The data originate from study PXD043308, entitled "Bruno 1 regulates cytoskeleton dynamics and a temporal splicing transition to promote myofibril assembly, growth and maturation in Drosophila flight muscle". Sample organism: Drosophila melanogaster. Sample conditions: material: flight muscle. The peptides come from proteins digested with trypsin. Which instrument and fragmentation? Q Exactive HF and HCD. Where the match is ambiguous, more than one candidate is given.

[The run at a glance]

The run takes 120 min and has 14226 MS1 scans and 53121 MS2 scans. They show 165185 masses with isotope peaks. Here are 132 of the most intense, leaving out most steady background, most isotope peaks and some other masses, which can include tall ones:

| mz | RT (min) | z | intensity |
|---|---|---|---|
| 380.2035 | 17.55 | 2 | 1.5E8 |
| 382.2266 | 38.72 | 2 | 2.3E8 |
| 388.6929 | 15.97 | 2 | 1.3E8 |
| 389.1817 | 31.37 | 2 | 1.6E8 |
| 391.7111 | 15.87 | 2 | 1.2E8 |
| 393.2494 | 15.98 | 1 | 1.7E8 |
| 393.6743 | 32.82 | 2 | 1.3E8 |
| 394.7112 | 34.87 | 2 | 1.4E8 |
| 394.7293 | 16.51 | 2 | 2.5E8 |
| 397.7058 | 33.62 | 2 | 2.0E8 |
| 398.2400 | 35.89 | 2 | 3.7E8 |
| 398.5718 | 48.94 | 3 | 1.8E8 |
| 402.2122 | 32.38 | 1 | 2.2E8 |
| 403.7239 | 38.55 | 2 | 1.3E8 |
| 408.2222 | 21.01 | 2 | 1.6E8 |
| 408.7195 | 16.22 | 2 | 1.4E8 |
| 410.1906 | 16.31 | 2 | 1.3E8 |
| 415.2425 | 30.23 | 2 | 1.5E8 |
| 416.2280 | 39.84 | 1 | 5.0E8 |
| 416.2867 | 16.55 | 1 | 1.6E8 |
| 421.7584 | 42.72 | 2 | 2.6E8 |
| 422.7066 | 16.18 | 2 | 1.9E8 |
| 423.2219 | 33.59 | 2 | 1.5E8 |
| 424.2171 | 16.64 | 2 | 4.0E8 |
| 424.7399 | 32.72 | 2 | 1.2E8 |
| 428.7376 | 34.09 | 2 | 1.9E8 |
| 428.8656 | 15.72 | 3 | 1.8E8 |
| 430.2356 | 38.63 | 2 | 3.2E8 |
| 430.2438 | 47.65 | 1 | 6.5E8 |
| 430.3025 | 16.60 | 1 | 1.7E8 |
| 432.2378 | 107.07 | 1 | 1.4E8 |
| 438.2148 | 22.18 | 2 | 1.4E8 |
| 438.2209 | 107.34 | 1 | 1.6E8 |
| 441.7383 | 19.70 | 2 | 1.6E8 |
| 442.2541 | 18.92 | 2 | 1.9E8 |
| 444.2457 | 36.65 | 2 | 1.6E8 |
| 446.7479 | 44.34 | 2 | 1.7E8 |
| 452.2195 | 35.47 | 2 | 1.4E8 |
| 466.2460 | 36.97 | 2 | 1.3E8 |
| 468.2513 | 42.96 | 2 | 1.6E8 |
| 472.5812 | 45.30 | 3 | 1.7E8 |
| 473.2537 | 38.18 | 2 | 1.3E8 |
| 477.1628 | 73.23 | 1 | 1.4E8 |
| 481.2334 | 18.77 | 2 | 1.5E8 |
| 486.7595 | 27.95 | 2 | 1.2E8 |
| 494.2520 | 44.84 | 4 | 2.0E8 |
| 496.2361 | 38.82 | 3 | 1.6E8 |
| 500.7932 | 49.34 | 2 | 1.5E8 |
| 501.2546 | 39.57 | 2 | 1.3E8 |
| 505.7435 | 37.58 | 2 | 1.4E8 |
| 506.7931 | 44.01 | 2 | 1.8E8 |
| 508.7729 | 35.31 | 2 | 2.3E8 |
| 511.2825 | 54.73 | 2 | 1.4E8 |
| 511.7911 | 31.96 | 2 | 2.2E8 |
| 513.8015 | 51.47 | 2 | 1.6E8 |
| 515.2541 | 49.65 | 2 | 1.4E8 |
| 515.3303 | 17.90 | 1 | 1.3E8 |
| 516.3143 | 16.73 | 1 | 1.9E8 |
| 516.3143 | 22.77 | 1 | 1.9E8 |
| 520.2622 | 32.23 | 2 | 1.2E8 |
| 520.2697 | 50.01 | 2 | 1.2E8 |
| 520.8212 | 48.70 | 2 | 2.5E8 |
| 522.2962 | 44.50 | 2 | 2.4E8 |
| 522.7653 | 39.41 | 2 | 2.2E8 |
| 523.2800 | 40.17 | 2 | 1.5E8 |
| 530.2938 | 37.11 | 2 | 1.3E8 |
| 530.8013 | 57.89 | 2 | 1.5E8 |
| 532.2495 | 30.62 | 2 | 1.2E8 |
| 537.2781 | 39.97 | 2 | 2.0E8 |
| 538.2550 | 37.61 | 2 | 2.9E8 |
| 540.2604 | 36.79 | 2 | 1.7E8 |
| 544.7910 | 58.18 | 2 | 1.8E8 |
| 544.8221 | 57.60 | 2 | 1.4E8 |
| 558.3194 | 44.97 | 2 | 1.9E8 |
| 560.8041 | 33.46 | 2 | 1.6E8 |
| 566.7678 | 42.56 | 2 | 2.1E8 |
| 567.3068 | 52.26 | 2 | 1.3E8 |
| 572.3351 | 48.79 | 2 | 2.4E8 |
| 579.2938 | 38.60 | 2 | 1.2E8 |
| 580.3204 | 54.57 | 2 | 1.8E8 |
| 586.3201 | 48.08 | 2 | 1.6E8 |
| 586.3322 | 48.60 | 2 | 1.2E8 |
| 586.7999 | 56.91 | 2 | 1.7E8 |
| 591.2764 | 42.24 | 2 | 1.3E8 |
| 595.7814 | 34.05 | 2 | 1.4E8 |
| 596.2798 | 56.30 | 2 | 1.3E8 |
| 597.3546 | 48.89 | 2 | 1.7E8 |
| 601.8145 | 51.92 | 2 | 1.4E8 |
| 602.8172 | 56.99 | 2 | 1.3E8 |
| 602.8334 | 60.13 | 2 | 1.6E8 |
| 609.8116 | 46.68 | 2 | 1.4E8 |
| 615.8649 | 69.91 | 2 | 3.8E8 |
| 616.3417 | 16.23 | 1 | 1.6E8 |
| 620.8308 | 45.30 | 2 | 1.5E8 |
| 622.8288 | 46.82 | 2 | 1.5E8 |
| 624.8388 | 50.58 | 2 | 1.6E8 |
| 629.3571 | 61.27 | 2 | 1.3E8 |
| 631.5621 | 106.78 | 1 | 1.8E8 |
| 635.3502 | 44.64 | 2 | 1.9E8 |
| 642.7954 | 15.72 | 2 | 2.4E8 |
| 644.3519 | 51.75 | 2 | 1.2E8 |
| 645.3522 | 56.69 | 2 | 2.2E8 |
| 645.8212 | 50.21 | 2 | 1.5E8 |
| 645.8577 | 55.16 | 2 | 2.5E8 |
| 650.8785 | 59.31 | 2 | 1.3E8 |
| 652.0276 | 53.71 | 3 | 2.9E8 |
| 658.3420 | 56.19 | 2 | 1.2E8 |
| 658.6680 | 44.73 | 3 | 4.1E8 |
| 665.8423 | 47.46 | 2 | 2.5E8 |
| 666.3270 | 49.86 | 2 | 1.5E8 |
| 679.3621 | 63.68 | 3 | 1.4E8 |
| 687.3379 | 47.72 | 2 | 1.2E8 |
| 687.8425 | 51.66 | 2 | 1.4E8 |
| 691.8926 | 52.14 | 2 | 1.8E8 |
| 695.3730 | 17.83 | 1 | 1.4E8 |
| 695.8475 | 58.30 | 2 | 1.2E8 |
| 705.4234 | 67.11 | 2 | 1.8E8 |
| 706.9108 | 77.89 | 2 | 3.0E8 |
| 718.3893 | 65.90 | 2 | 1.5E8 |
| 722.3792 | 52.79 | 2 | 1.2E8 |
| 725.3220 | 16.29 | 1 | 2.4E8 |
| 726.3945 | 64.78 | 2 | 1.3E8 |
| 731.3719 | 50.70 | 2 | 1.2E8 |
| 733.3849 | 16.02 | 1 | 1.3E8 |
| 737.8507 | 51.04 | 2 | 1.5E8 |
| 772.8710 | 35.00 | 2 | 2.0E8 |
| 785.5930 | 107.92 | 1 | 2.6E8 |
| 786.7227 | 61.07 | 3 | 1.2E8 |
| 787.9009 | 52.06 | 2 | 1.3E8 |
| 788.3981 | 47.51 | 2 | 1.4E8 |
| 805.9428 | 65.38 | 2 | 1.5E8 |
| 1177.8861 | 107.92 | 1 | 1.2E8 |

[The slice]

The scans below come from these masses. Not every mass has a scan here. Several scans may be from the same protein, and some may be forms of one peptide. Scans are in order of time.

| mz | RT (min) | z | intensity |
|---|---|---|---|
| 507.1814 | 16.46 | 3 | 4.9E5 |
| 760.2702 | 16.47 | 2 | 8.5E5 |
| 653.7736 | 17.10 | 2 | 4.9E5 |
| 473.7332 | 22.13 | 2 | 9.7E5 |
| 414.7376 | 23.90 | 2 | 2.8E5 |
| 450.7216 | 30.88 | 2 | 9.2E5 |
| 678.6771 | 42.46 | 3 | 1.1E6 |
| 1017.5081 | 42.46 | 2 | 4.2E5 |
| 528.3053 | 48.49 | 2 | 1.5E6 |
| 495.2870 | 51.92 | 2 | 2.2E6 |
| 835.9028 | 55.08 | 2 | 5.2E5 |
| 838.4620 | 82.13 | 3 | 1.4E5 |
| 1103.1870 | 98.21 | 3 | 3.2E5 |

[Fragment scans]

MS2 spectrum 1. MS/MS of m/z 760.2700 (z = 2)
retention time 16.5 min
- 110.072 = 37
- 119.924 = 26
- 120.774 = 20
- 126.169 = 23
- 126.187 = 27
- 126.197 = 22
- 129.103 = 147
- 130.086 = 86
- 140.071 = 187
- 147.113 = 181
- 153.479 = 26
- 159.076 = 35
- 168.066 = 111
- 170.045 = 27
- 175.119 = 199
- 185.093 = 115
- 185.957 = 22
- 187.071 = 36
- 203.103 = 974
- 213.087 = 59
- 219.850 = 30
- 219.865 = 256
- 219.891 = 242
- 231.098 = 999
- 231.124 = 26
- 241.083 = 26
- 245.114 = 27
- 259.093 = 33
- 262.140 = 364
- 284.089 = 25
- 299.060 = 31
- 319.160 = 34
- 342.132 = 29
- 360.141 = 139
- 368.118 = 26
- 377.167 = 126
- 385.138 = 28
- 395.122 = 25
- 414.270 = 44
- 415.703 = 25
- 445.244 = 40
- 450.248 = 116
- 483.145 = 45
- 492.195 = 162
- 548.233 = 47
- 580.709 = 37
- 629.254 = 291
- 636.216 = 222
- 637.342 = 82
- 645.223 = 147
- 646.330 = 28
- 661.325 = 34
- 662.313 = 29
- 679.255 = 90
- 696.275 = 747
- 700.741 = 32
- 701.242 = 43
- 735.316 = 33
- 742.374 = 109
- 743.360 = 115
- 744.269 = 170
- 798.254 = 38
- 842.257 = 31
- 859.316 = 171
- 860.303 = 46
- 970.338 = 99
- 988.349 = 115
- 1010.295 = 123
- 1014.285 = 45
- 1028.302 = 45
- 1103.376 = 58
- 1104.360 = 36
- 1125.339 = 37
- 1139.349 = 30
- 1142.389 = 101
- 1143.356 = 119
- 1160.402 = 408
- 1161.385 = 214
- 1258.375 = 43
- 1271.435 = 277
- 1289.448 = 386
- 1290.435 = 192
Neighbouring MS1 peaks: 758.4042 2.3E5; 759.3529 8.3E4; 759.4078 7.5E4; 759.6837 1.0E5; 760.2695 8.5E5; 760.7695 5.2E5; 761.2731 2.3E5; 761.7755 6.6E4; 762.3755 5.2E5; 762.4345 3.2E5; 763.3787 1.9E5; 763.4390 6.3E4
Fragment annotation:
y1: 147.113
y2: 262.140
y3: 377.167
y4: 492.195
y5: 629.254
y6: 744.269
y7: 859.316
y8: 988.349
y9: 1103.376
y10: 1160.402
y10++: 580.709
y11: 1289.448
y11++: 645.223
b2: 231.098
b3: 360.141
b10: 1143.356
y1-H2O: 129.103
y1-NH3: 130.086
y2-NH3: 245.114
y8-H2O: 970.338
y10-H2O: 1142.389
y11-H2O: 1271.435
y11-H2O++: 636.216
y12-H2O++: 700.741
y12-NH3++: 701.242
b2-H2O: 213.087
b3-H2O: 342.132
a2: 203.103
int EG-CO: 159.076
int EG: 187.071
int EE-H2O: 241.083
int EE: 259.093
int DDH: 368.118
int DDHD: 483.145
H immonium: 110.072
Peptide call: TEEGDEDDHDDDK [almost certain, 99%]
Protein: Ciz1 zinc finger protein, isoform A (Ciz1, Q9VT61)

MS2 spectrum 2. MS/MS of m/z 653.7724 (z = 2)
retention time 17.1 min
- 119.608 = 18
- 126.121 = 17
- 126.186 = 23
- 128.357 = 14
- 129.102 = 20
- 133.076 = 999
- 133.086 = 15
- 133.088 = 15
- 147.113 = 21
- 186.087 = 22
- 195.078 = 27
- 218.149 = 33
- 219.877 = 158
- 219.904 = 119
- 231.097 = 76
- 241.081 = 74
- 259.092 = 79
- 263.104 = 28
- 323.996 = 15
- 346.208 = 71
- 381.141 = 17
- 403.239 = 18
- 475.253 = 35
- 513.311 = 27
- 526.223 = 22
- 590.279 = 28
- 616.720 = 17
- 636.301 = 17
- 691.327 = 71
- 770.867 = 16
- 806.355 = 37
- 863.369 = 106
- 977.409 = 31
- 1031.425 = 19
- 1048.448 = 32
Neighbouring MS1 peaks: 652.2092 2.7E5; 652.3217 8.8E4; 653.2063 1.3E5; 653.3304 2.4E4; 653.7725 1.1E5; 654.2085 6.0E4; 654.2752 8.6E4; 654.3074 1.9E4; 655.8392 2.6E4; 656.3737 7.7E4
Fragment annotation:
y1: 147.113
y2: 218.149
y4: 346.208
y5: 475.253
y6: 590.279
y7: 691.327
y8: 806.355
y9: 863.369
y10: 977.409
y11: 1048.448
b2: 259.092
y1-H2O: 129.102
y11-NH3: 1031.425
b2-H2O: 241.081
a2: 231.097
Peptide call: EEANGDTDEGAAK [almost certain, 99%]
Protein: Ciz1 zinc finger protein, isoform A (Ciz1, Q9VT61)

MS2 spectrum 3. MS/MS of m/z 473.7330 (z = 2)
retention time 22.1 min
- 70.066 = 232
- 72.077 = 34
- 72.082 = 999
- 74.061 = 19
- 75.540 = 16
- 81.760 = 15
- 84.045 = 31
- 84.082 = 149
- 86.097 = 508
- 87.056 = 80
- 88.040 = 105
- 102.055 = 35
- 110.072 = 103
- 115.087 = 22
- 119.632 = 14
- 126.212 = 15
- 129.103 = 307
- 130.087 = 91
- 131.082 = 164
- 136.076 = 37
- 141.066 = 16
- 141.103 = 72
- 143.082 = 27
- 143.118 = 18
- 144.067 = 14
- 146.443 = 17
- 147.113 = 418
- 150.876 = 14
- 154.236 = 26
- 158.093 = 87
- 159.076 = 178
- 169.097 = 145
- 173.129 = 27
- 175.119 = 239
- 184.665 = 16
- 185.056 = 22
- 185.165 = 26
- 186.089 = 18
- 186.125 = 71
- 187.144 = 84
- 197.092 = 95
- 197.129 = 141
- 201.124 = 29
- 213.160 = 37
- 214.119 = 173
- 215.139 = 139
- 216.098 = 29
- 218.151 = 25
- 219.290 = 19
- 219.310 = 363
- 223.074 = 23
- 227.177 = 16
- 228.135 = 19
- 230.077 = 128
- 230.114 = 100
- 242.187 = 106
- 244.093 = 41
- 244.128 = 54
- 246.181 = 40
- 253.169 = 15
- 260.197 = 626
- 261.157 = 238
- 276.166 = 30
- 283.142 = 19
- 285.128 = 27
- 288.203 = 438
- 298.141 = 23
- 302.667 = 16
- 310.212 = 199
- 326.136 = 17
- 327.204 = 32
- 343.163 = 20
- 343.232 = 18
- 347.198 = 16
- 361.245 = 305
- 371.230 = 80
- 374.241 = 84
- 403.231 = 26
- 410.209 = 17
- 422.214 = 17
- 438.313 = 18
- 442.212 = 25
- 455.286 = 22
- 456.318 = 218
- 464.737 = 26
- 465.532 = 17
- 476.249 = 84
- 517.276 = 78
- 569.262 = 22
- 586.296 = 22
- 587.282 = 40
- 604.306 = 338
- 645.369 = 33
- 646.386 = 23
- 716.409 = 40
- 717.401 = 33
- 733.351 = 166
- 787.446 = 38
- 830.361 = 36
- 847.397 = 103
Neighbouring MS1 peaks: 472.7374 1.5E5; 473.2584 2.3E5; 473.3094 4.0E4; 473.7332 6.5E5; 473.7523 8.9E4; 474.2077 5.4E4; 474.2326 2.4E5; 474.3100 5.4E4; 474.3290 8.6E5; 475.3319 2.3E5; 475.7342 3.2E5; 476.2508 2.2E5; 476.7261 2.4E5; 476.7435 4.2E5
Fragment annotation:
y1: 175.119
y2: 288.203
y3: 403.231
y4: 517.276
y5: 604.306
y6: 733.351
y7: 847.397
b2: 214.119
b3: 343.163
y1-NH3: 158.093
y5-H2O: 586.296
y5-NH3: 587.282
y7-NH3: 830.361
b2-NH3: 197.092
b3-NH3: 326.136
a2: 186.125
precursor-H2O++: 464.737
V immonium: 72.082
E-H2O immonium: 84.045
L/I immonium: 86.097
N immonium: 87.056
D immonium: 88.040
E immonium: 102.055
Peptide call: VNESNDLR [almost certain, 99%]
Protein: Ciz1 zinc finger protein, isoform A (Ciz1, Q9VT61)

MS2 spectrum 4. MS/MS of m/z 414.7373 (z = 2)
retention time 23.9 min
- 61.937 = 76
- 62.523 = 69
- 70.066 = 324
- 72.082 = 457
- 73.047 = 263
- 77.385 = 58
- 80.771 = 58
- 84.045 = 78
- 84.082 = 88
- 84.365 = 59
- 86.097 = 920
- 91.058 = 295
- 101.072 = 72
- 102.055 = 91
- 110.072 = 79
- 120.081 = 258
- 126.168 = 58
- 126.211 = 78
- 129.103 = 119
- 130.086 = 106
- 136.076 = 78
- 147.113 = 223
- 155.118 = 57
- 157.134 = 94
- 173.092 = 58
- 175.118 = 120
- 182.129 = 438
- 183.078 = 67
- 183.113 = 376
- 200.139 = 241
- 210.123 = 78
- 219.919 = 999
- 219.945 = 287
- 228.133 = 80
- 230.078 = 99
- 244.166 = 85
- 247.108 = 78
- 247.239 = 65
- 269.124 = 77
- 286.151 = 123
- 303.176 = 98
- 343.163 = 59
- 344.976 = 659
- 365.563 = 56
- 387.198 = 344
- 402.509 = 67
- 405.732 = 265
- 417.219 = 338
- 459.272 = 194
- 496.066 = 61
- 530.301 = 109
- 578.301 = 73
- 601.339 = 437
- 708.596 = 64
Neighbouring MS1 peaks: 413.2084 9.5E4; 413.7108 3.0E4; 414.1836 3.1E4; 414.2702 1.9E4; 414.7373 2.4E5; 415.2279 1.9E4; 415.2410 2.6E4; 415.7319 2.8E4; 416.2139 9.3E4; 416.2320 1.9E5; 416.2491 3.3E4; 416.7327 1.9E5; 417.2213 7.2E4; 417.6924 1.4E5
Fragment annotation:
y1: 175.118
y2: 303.176
y3: 417.219
y4: 530.301
y5: 601.339
b2: 228.133
y2-NH3: 286.151
b2-H2O: 210.123
a1: 101.072
a2: 200.139
precursor-H2O++: 405.732
V immonium: 72.082
Q-NH3 immonium: 84.045
L/I immonium: 86.097
Peptide call: QVALNQR [almost certain, 99%]
Protein: Ciz1 zinc finger protein, isoform A (Ciz1, Q9VT61)

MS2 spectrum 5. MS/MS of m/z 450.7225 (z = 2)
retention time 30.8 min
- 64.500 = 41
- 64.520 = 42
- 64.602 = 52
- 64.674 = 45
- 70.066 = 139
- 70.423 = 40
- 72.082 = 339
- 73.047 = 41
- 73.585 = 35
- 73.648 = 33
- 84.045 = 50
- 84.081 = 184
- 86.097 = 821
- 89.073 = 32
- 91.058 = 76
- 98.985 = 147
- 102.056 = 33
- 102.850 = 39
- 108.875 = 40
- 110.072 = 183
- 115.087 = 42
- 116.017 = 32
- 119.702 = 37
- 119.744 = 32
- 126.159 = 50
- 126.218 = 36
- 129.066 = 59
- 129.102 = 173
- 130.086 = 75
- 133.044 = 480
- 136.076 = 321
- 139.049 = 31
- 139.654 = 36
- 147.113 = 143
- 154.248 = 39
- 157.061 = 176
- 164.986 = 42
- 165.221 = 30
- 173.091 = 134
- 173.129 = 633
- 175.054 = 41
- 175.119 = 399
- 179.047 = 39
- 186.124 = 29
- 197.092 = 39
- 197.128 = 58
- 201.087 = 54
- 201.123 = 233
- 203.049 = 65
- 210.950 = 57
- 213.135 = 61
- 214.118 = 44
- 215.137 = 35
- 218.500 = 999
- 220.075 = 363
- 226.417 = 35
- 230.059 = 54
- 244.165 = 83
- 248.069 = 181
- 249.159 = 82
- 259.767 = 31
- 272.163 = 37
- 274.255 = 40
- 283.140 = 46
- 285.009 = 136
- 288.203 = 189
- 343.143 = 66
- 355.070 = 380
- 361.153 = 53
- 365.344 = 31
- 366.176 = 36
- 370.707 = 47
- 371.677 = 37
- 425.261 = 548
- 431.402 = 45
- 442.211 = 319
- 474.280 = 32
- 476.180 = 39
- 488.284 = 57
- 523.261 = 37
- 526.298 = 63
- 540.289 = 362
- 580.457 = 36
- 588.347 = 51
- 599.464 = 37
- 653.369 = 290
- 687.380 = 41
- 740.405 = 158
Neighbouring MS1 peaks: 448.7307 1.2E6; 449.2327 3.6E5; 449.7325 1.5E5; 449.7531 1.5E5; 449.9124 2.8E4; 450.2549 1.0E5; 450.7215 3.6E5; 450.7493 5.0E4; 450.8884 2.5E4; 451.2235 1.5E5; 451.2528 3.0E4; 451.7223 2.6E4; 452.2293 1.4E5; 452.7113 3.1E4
Fragment annotation:
y1: 175.119
y2: 288.203
y3: 425.261
y4: 540.289
y5: 653.369
y6: 740.405
y6++: 370.707
b2: 248.069
b3: 361.153
b4: 476.180
y4-NH3: 523.261
b2-H2O: 230.059
b3-H2O: 343.143
a1: 133.044
a2: 220.075
precursor-NH3++: 442.211
int SL-CO: 173.129
int SL: 201.123
int LDH: 366.176
L/I immonium: 86.097
H immonium: 110.072
Peptide call: C[Carbamidomethyl]SLDHIR [almost certain, 99%]
Protein: Ciz1 zinc finger protein, isoform A (Ciz1, Q9VT61)

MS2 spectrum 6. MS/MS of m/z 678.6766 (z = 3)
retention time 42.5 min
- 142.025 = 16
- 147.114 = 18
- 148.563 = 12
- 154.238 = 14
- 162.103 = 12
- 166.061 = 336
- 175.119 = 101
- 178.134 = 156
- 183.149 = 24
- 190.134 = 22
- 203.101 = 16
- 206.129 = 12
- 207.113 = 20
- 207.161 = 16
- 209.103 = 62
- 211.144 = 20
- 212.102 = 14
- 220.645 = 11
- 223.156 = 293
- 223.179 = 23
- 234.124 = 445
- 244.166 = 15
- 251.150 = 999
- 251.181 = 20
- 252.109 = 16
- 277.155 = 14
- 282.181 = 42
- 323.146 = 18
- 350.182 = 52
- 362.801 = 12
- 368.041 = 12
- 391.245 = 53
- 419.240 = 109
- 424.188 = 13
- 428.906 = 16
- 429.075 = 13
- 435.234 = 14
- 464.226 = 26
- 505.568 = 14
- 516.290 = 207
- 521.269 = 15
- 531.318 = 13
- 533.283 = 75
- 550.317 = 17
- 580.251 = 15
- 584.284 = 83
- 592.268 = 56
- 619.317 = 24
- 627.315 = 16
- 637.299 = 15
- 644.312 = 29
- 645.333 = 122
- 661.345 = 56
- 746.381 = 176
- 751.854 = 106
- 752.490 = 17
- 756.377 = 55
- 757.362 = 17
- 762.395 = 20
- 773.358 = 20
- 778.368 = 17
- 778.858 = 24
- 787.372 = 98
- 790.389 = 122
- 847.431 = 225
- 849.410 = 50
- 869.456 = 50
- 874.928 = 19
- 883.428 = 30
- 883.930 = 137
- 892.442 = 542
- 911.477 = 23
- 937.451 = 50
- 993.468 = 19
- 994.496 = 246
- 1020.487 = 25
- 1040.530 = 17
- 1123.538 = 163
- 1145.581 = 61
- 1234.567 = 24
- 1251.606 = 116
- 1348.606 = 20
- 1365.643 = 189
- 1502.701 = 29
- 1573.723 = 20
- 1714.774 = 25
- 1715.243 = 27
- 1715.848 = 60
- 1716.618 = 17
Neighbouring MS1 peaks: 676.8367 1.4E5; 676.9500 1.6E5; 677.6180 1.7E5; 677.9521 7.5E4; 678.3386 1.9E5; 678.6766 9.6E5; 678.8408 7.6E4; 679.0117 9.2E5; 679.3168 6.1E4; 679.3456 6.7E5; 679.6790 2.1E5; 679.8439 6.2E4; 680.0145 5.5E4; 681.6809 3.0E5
Fragment annotation:
y1: 175.119
y5: 516.290
y6: 645.333
y7: 746.381
y8: 847.431
y9: 994.496
y10: 1123.538
y11: 1251.606
y12: 1365.643
y13: 1502.701
y13++: 751.854
y14++: 787.372
y16++: 892.442
b2: 251.150
b9: 1040.530
y11-NH3: 1234.567
y12-NH3: 1348.606
y14-H2O++: 778.368
y14-NH3++: 778.858
y16-H2O++: 883.428
y16-NH3++: 883.930
a2: 223.156
int PL-CO: 183.149
int AH: 209.103
int PL: 211.144
int HN: 252.109
int PLA: 282.181
int AHN: 323.146
int HPLA: 419.240
int PLAHN: 533.283
int PLAHNQ: 661.345
Peptide call: LHPLAHNQEFTTEGANVR [almost certain, 99%]
Protein: Beta-lactamase-like protein 2 homolog (CG12375, Q9VLS9)

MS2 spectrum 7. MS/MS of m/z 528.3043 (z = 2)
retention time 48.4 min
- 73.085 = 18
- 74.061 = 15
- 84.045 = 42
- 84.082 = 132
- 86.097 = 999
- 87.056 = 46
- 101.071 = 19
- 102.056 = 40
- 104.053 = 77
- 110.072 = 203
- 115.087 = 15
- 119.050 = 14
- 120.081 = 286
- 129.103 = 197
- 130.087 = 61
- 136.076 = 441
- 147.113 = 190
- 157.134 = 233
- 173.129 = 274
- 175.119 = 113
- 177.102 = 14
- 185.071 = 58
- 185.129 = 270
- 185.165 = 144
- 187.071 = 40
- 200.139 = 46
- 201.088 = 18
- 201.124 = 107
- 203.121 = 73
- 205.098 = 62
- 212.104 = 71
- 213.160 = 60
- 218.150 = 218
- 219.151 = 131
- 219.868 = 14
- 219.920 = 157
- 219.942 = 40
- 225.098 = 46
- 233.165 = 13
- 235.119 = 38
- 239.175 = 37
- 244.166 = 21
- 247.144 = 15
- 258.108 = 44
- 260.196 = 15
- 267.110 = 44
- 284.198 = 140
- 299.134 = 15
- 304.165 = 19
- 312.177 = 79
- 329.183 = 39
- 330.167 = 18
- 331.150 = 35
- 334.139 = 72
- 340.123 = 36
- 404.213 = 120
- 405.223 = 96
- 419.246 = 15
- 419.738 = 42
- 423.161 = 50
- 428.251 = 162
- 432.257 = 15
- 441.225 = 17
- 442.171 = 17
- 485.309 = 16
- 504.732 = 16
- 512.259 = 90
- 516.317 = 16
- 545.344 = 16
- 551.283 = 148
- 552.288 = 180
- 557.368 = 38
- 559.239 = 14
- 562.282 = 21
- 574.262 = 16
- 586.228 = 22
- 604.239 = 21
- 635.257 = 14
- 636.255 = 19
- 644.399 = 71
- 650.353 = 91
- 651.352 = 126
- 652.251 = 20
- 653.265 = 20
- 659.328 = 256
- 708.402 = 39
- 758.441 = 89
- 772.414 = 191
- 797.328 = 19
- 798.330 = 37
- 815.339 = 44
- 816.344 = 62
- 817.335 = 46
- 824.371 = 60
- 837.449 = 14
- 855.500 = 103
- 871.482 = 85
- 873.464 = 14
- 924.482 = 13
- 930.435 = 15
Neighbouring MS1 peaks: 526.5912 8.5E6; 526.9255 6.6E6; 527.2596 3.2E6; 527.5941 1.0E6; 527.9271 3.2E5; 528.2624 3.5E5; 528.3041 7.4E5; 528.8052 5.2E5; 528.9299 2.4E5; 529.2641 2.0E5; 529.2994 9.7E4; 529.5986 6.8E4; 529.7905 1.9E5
Fragment annotation:
y1: 175.119
y2: 312.177
y3: 441.225
y4: 512.259
y5: 659.328
y5++: 330.167
y6: 772.414
y7: 871.482
b2: 185.129
b3: 284.198
a2: 157.134
E-H2O immonium: 84.045
L/I immonium: 86.097
E immonium: 102.056
H immonium: 110.072
F immonium: 120.081
Peptide call: ALVIFAEHR [almost certain, 99%]
Protein: Lysosomal Pro-X carboxypeptidase (38C.55, Q9VIM0)

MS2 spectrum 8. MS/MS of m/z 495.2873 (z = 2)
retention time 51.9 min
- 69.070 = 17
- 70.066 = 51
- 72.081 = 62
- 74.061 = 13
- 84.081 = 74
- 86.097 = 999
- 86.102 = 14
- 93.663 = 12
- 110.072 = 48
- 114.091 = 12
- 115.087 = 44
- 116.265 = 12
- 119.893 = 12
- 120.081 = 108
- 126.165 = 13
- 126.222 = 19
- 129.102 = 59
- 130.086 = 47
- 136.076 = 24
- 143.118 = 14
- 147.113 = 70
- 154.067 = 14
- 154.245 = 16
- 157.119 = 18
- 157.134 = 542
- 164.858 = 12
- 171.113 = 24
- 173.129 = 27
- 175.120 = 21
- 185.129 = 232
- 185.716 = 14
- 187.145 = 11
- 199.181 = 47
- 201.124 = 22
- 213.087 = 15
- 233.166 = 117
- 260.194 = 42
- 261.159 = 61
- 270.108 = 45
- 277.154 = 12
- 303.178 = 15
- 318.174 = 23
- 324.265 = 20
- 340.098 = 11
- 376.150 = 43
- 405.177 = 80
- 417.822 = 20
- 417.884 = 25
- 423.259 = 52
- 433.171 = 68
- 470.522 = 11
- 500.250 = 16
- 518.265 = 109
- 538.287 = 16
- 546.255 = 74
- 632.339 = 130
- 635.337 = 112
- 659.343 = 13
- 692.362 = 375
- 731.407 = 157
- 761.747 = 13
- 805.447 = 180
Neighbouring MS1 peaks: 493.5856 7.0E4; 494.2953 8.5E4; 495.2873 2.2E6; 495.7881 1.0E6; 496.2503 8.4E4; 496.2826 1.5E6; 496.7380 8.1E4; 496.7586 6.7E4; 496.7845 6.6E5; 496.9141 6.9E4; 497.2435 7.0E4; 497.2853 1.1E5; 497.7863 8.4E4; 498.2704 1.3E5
Fragment annotation:
y1: 147.113
y2: 260.194
y3: 423.259
y4: 538.287
y5: 635.337
y5++: 318.174
y6: 692.362
y7: 805.447
b2: 185.129
y1-H2O: 129.102
y1-NH3: 130.086
a2: 157.134
int IG-CO: 143.118
int IG: 171.113
int PD: 213.087
int GPD: 270.108
int YI: 277.154
int PDY: 376.150
int GPDY: 433.171
P immonium: 70.066
K-NH3 immonium: 84.081
L/I immonium: 86.097
Y immonium: 136.076
Peptide call: ALIGPDYIK [almost certain, 99%]
Protein: Ciz1 zinc finger protein, isoform A (Ciz1, Q9VT61)

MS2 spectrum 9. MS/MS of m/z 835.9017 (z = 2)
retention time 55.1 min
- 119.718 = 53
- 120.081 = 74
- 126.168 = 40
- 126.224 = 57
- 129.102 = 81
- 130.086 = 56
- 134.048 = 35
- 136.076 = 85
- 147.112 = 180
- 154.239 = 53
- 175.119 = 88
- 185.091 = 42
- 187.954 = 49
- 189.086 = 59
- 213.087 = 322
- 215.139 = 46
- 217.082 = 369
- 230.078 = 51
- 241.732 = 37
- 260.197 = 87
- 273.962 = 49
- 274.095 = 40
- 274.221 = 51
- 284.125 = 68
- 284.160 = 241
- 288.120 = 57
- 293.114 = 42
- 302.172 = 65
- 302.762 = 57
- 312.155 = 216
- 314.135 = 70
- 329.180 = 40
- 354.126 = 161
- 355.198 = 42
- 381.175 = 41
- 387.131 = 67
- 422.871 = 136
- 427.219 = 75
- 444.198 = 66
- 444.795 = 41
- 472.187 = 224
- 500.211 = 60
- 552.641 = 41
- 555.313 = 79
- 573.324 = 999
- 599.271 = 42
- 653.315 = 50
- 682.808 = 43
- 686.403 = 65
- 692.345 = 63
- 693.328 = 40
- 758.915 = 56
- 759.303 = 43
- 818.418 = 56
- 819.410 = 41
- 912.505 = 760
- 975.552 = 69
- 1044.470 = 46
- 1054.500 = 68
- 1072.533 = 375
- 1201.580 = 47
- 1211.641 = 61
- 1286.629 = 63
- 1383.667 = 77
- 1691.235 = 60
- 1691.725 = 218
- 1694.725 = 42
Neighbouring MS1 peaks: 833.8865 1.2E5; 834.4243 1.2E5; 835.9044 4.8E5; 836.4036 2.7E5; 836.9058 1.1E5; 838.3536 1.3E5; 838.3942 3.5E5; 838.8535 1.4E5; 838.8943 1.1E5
Fragment annotation:
y1: 147.112
y2: 260.197
y5: 573.324
y6: 686.403
y8: 912.505
y9: 1072.533
y11: 1286.629
y12: 1383.667
y12++: 692.345
b2: 217.082
b3: 288.120
b6: 599.271
b7: 759.303
y1-H2O: 129.102
y1-NH3: 130.086
y5-H2O: 555.313
a2: 189.086
int PD-CO: 185.091
int PD: 213.087
int DAP: 284.125
int PDV: 312.155
int PTD: 314.135
int C[Carbamidomethyl]PE: 387.131
int IPTD: 427.219
int PDVC[Carbamidomethyl]: 472.187
int PEIPTD: 653.315
Peptide call: TDAPDVC[Carbamidomethyl]PEIPTDIK [almost certain, 99%]
Protein: Beta-lactamase-like protein 2 homolog (CG12375, Q9VLS9)

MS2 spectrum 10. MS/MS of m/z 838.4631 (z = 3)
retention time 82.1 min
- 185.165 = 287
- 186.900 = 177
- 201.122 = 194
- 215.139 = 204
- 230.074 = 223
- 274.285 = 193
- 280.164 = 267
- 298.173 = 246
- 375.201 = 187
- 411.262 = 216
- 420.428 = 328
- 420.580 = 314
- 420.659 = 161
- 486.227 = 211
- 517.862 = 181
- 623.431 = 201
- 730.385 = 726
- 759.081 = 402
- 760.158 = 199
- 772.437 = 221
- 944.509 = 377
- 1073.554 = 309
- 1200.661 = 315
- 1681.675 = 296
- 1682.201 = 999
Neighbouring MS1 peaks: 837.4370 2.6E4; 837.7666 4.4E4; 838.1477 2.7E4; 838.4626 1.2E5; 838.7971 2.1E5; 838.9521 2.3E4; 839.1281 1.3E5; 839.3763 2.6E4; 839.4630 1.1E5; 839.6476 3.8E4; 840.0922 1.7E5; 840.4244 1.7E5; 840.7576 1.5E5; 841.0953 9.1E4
Fragment annotation: -
Peptide call: unknown

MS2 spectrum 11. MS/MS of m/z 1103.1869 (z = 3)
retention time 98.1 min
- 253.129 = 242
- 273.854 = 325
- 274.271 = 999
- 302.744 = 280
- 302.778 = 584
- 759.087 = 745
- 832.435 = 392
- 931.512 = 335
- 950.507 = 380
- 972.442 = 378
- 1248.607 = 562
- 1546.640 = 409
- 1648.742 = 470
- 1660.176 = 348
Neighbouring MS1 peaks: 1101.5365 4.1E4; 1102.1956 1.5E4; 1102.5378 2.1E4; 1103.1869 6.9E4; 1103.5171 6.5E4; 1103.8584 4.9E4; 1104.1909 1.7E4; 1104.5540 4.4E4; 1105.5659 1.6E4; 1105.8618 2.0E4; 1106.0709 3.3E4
Fragment annotation:
y8: 832.435
y9: 931.512
y12: 1248.607
y16: 1648.742
b9: 972.442
Peptide call: FHTVDSVGEIDVDMIDADVDAMVTEAEAALK as its M+1 isotope [about even, 60%] / none of these [about even, 40%]
Protein: Ciz1 zinc finger protein, isoform A (Ciz1, Q9VT61), if the peptide is right

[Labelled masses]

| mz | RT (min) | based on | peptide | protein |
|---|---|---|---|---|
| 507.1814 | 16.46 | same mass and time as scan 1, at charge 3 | TEEGDEDDHDDDK | Ciz1 |
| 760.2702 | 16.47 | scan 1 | TEEGDEDDHDDDK | Ciz1 |
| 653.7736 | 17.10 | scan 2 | EEANGDTDEGAAK | Ciz1 |
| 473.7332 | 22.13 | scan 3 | VNESNDLR | Ciz1 |
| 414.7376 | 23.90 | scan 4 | QVALNQR | Ciz1 |
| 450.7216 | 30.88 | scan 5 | C[Carbamidomethyl]SLDHIR | Ciz1 |
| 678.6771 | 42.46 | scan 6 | LHPLAHNQEFTTEGANVR | CG12375 |
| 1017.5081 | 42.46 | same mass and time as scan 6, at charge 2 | LHPLAHNQEFTTEGANVR | CG12375 |
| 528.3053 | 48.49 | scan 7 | ALVIFAEHR | 38C.55 |
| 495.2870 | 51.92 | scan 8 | ALIGPDYIK | Ciz1 |
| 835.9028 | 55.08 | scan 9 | TDAPDVC[Carbamidomethyl]PEIPTDIK | CG12375 |
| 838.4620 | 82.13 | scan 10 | unassigned | - |
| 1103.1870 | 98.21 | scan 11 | FHTVDSVGEIDVDMIDADVDAMVTEAEAALK as its M+1 isotope (uncertain) | Ciz1, if the peptide is right |

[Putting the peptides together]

- Scans 1, 2, 3, 4, 5 and 8: 6 peptides of Ciz1 zinc finger protein, isoform A (Ciz1, Q9VT61). These scans cover residues 228-235, 504-510, 589-595, 659-667, 719-731 and 823-835 of its 919 residues. Scan 11 may belong here too.
- Scans 6 and 9: 2 peptides of Beta-lactamase-like protein 2 homolog (CG12375, Q9VLS9). These scans cover residues 106-138 of its 292 residues.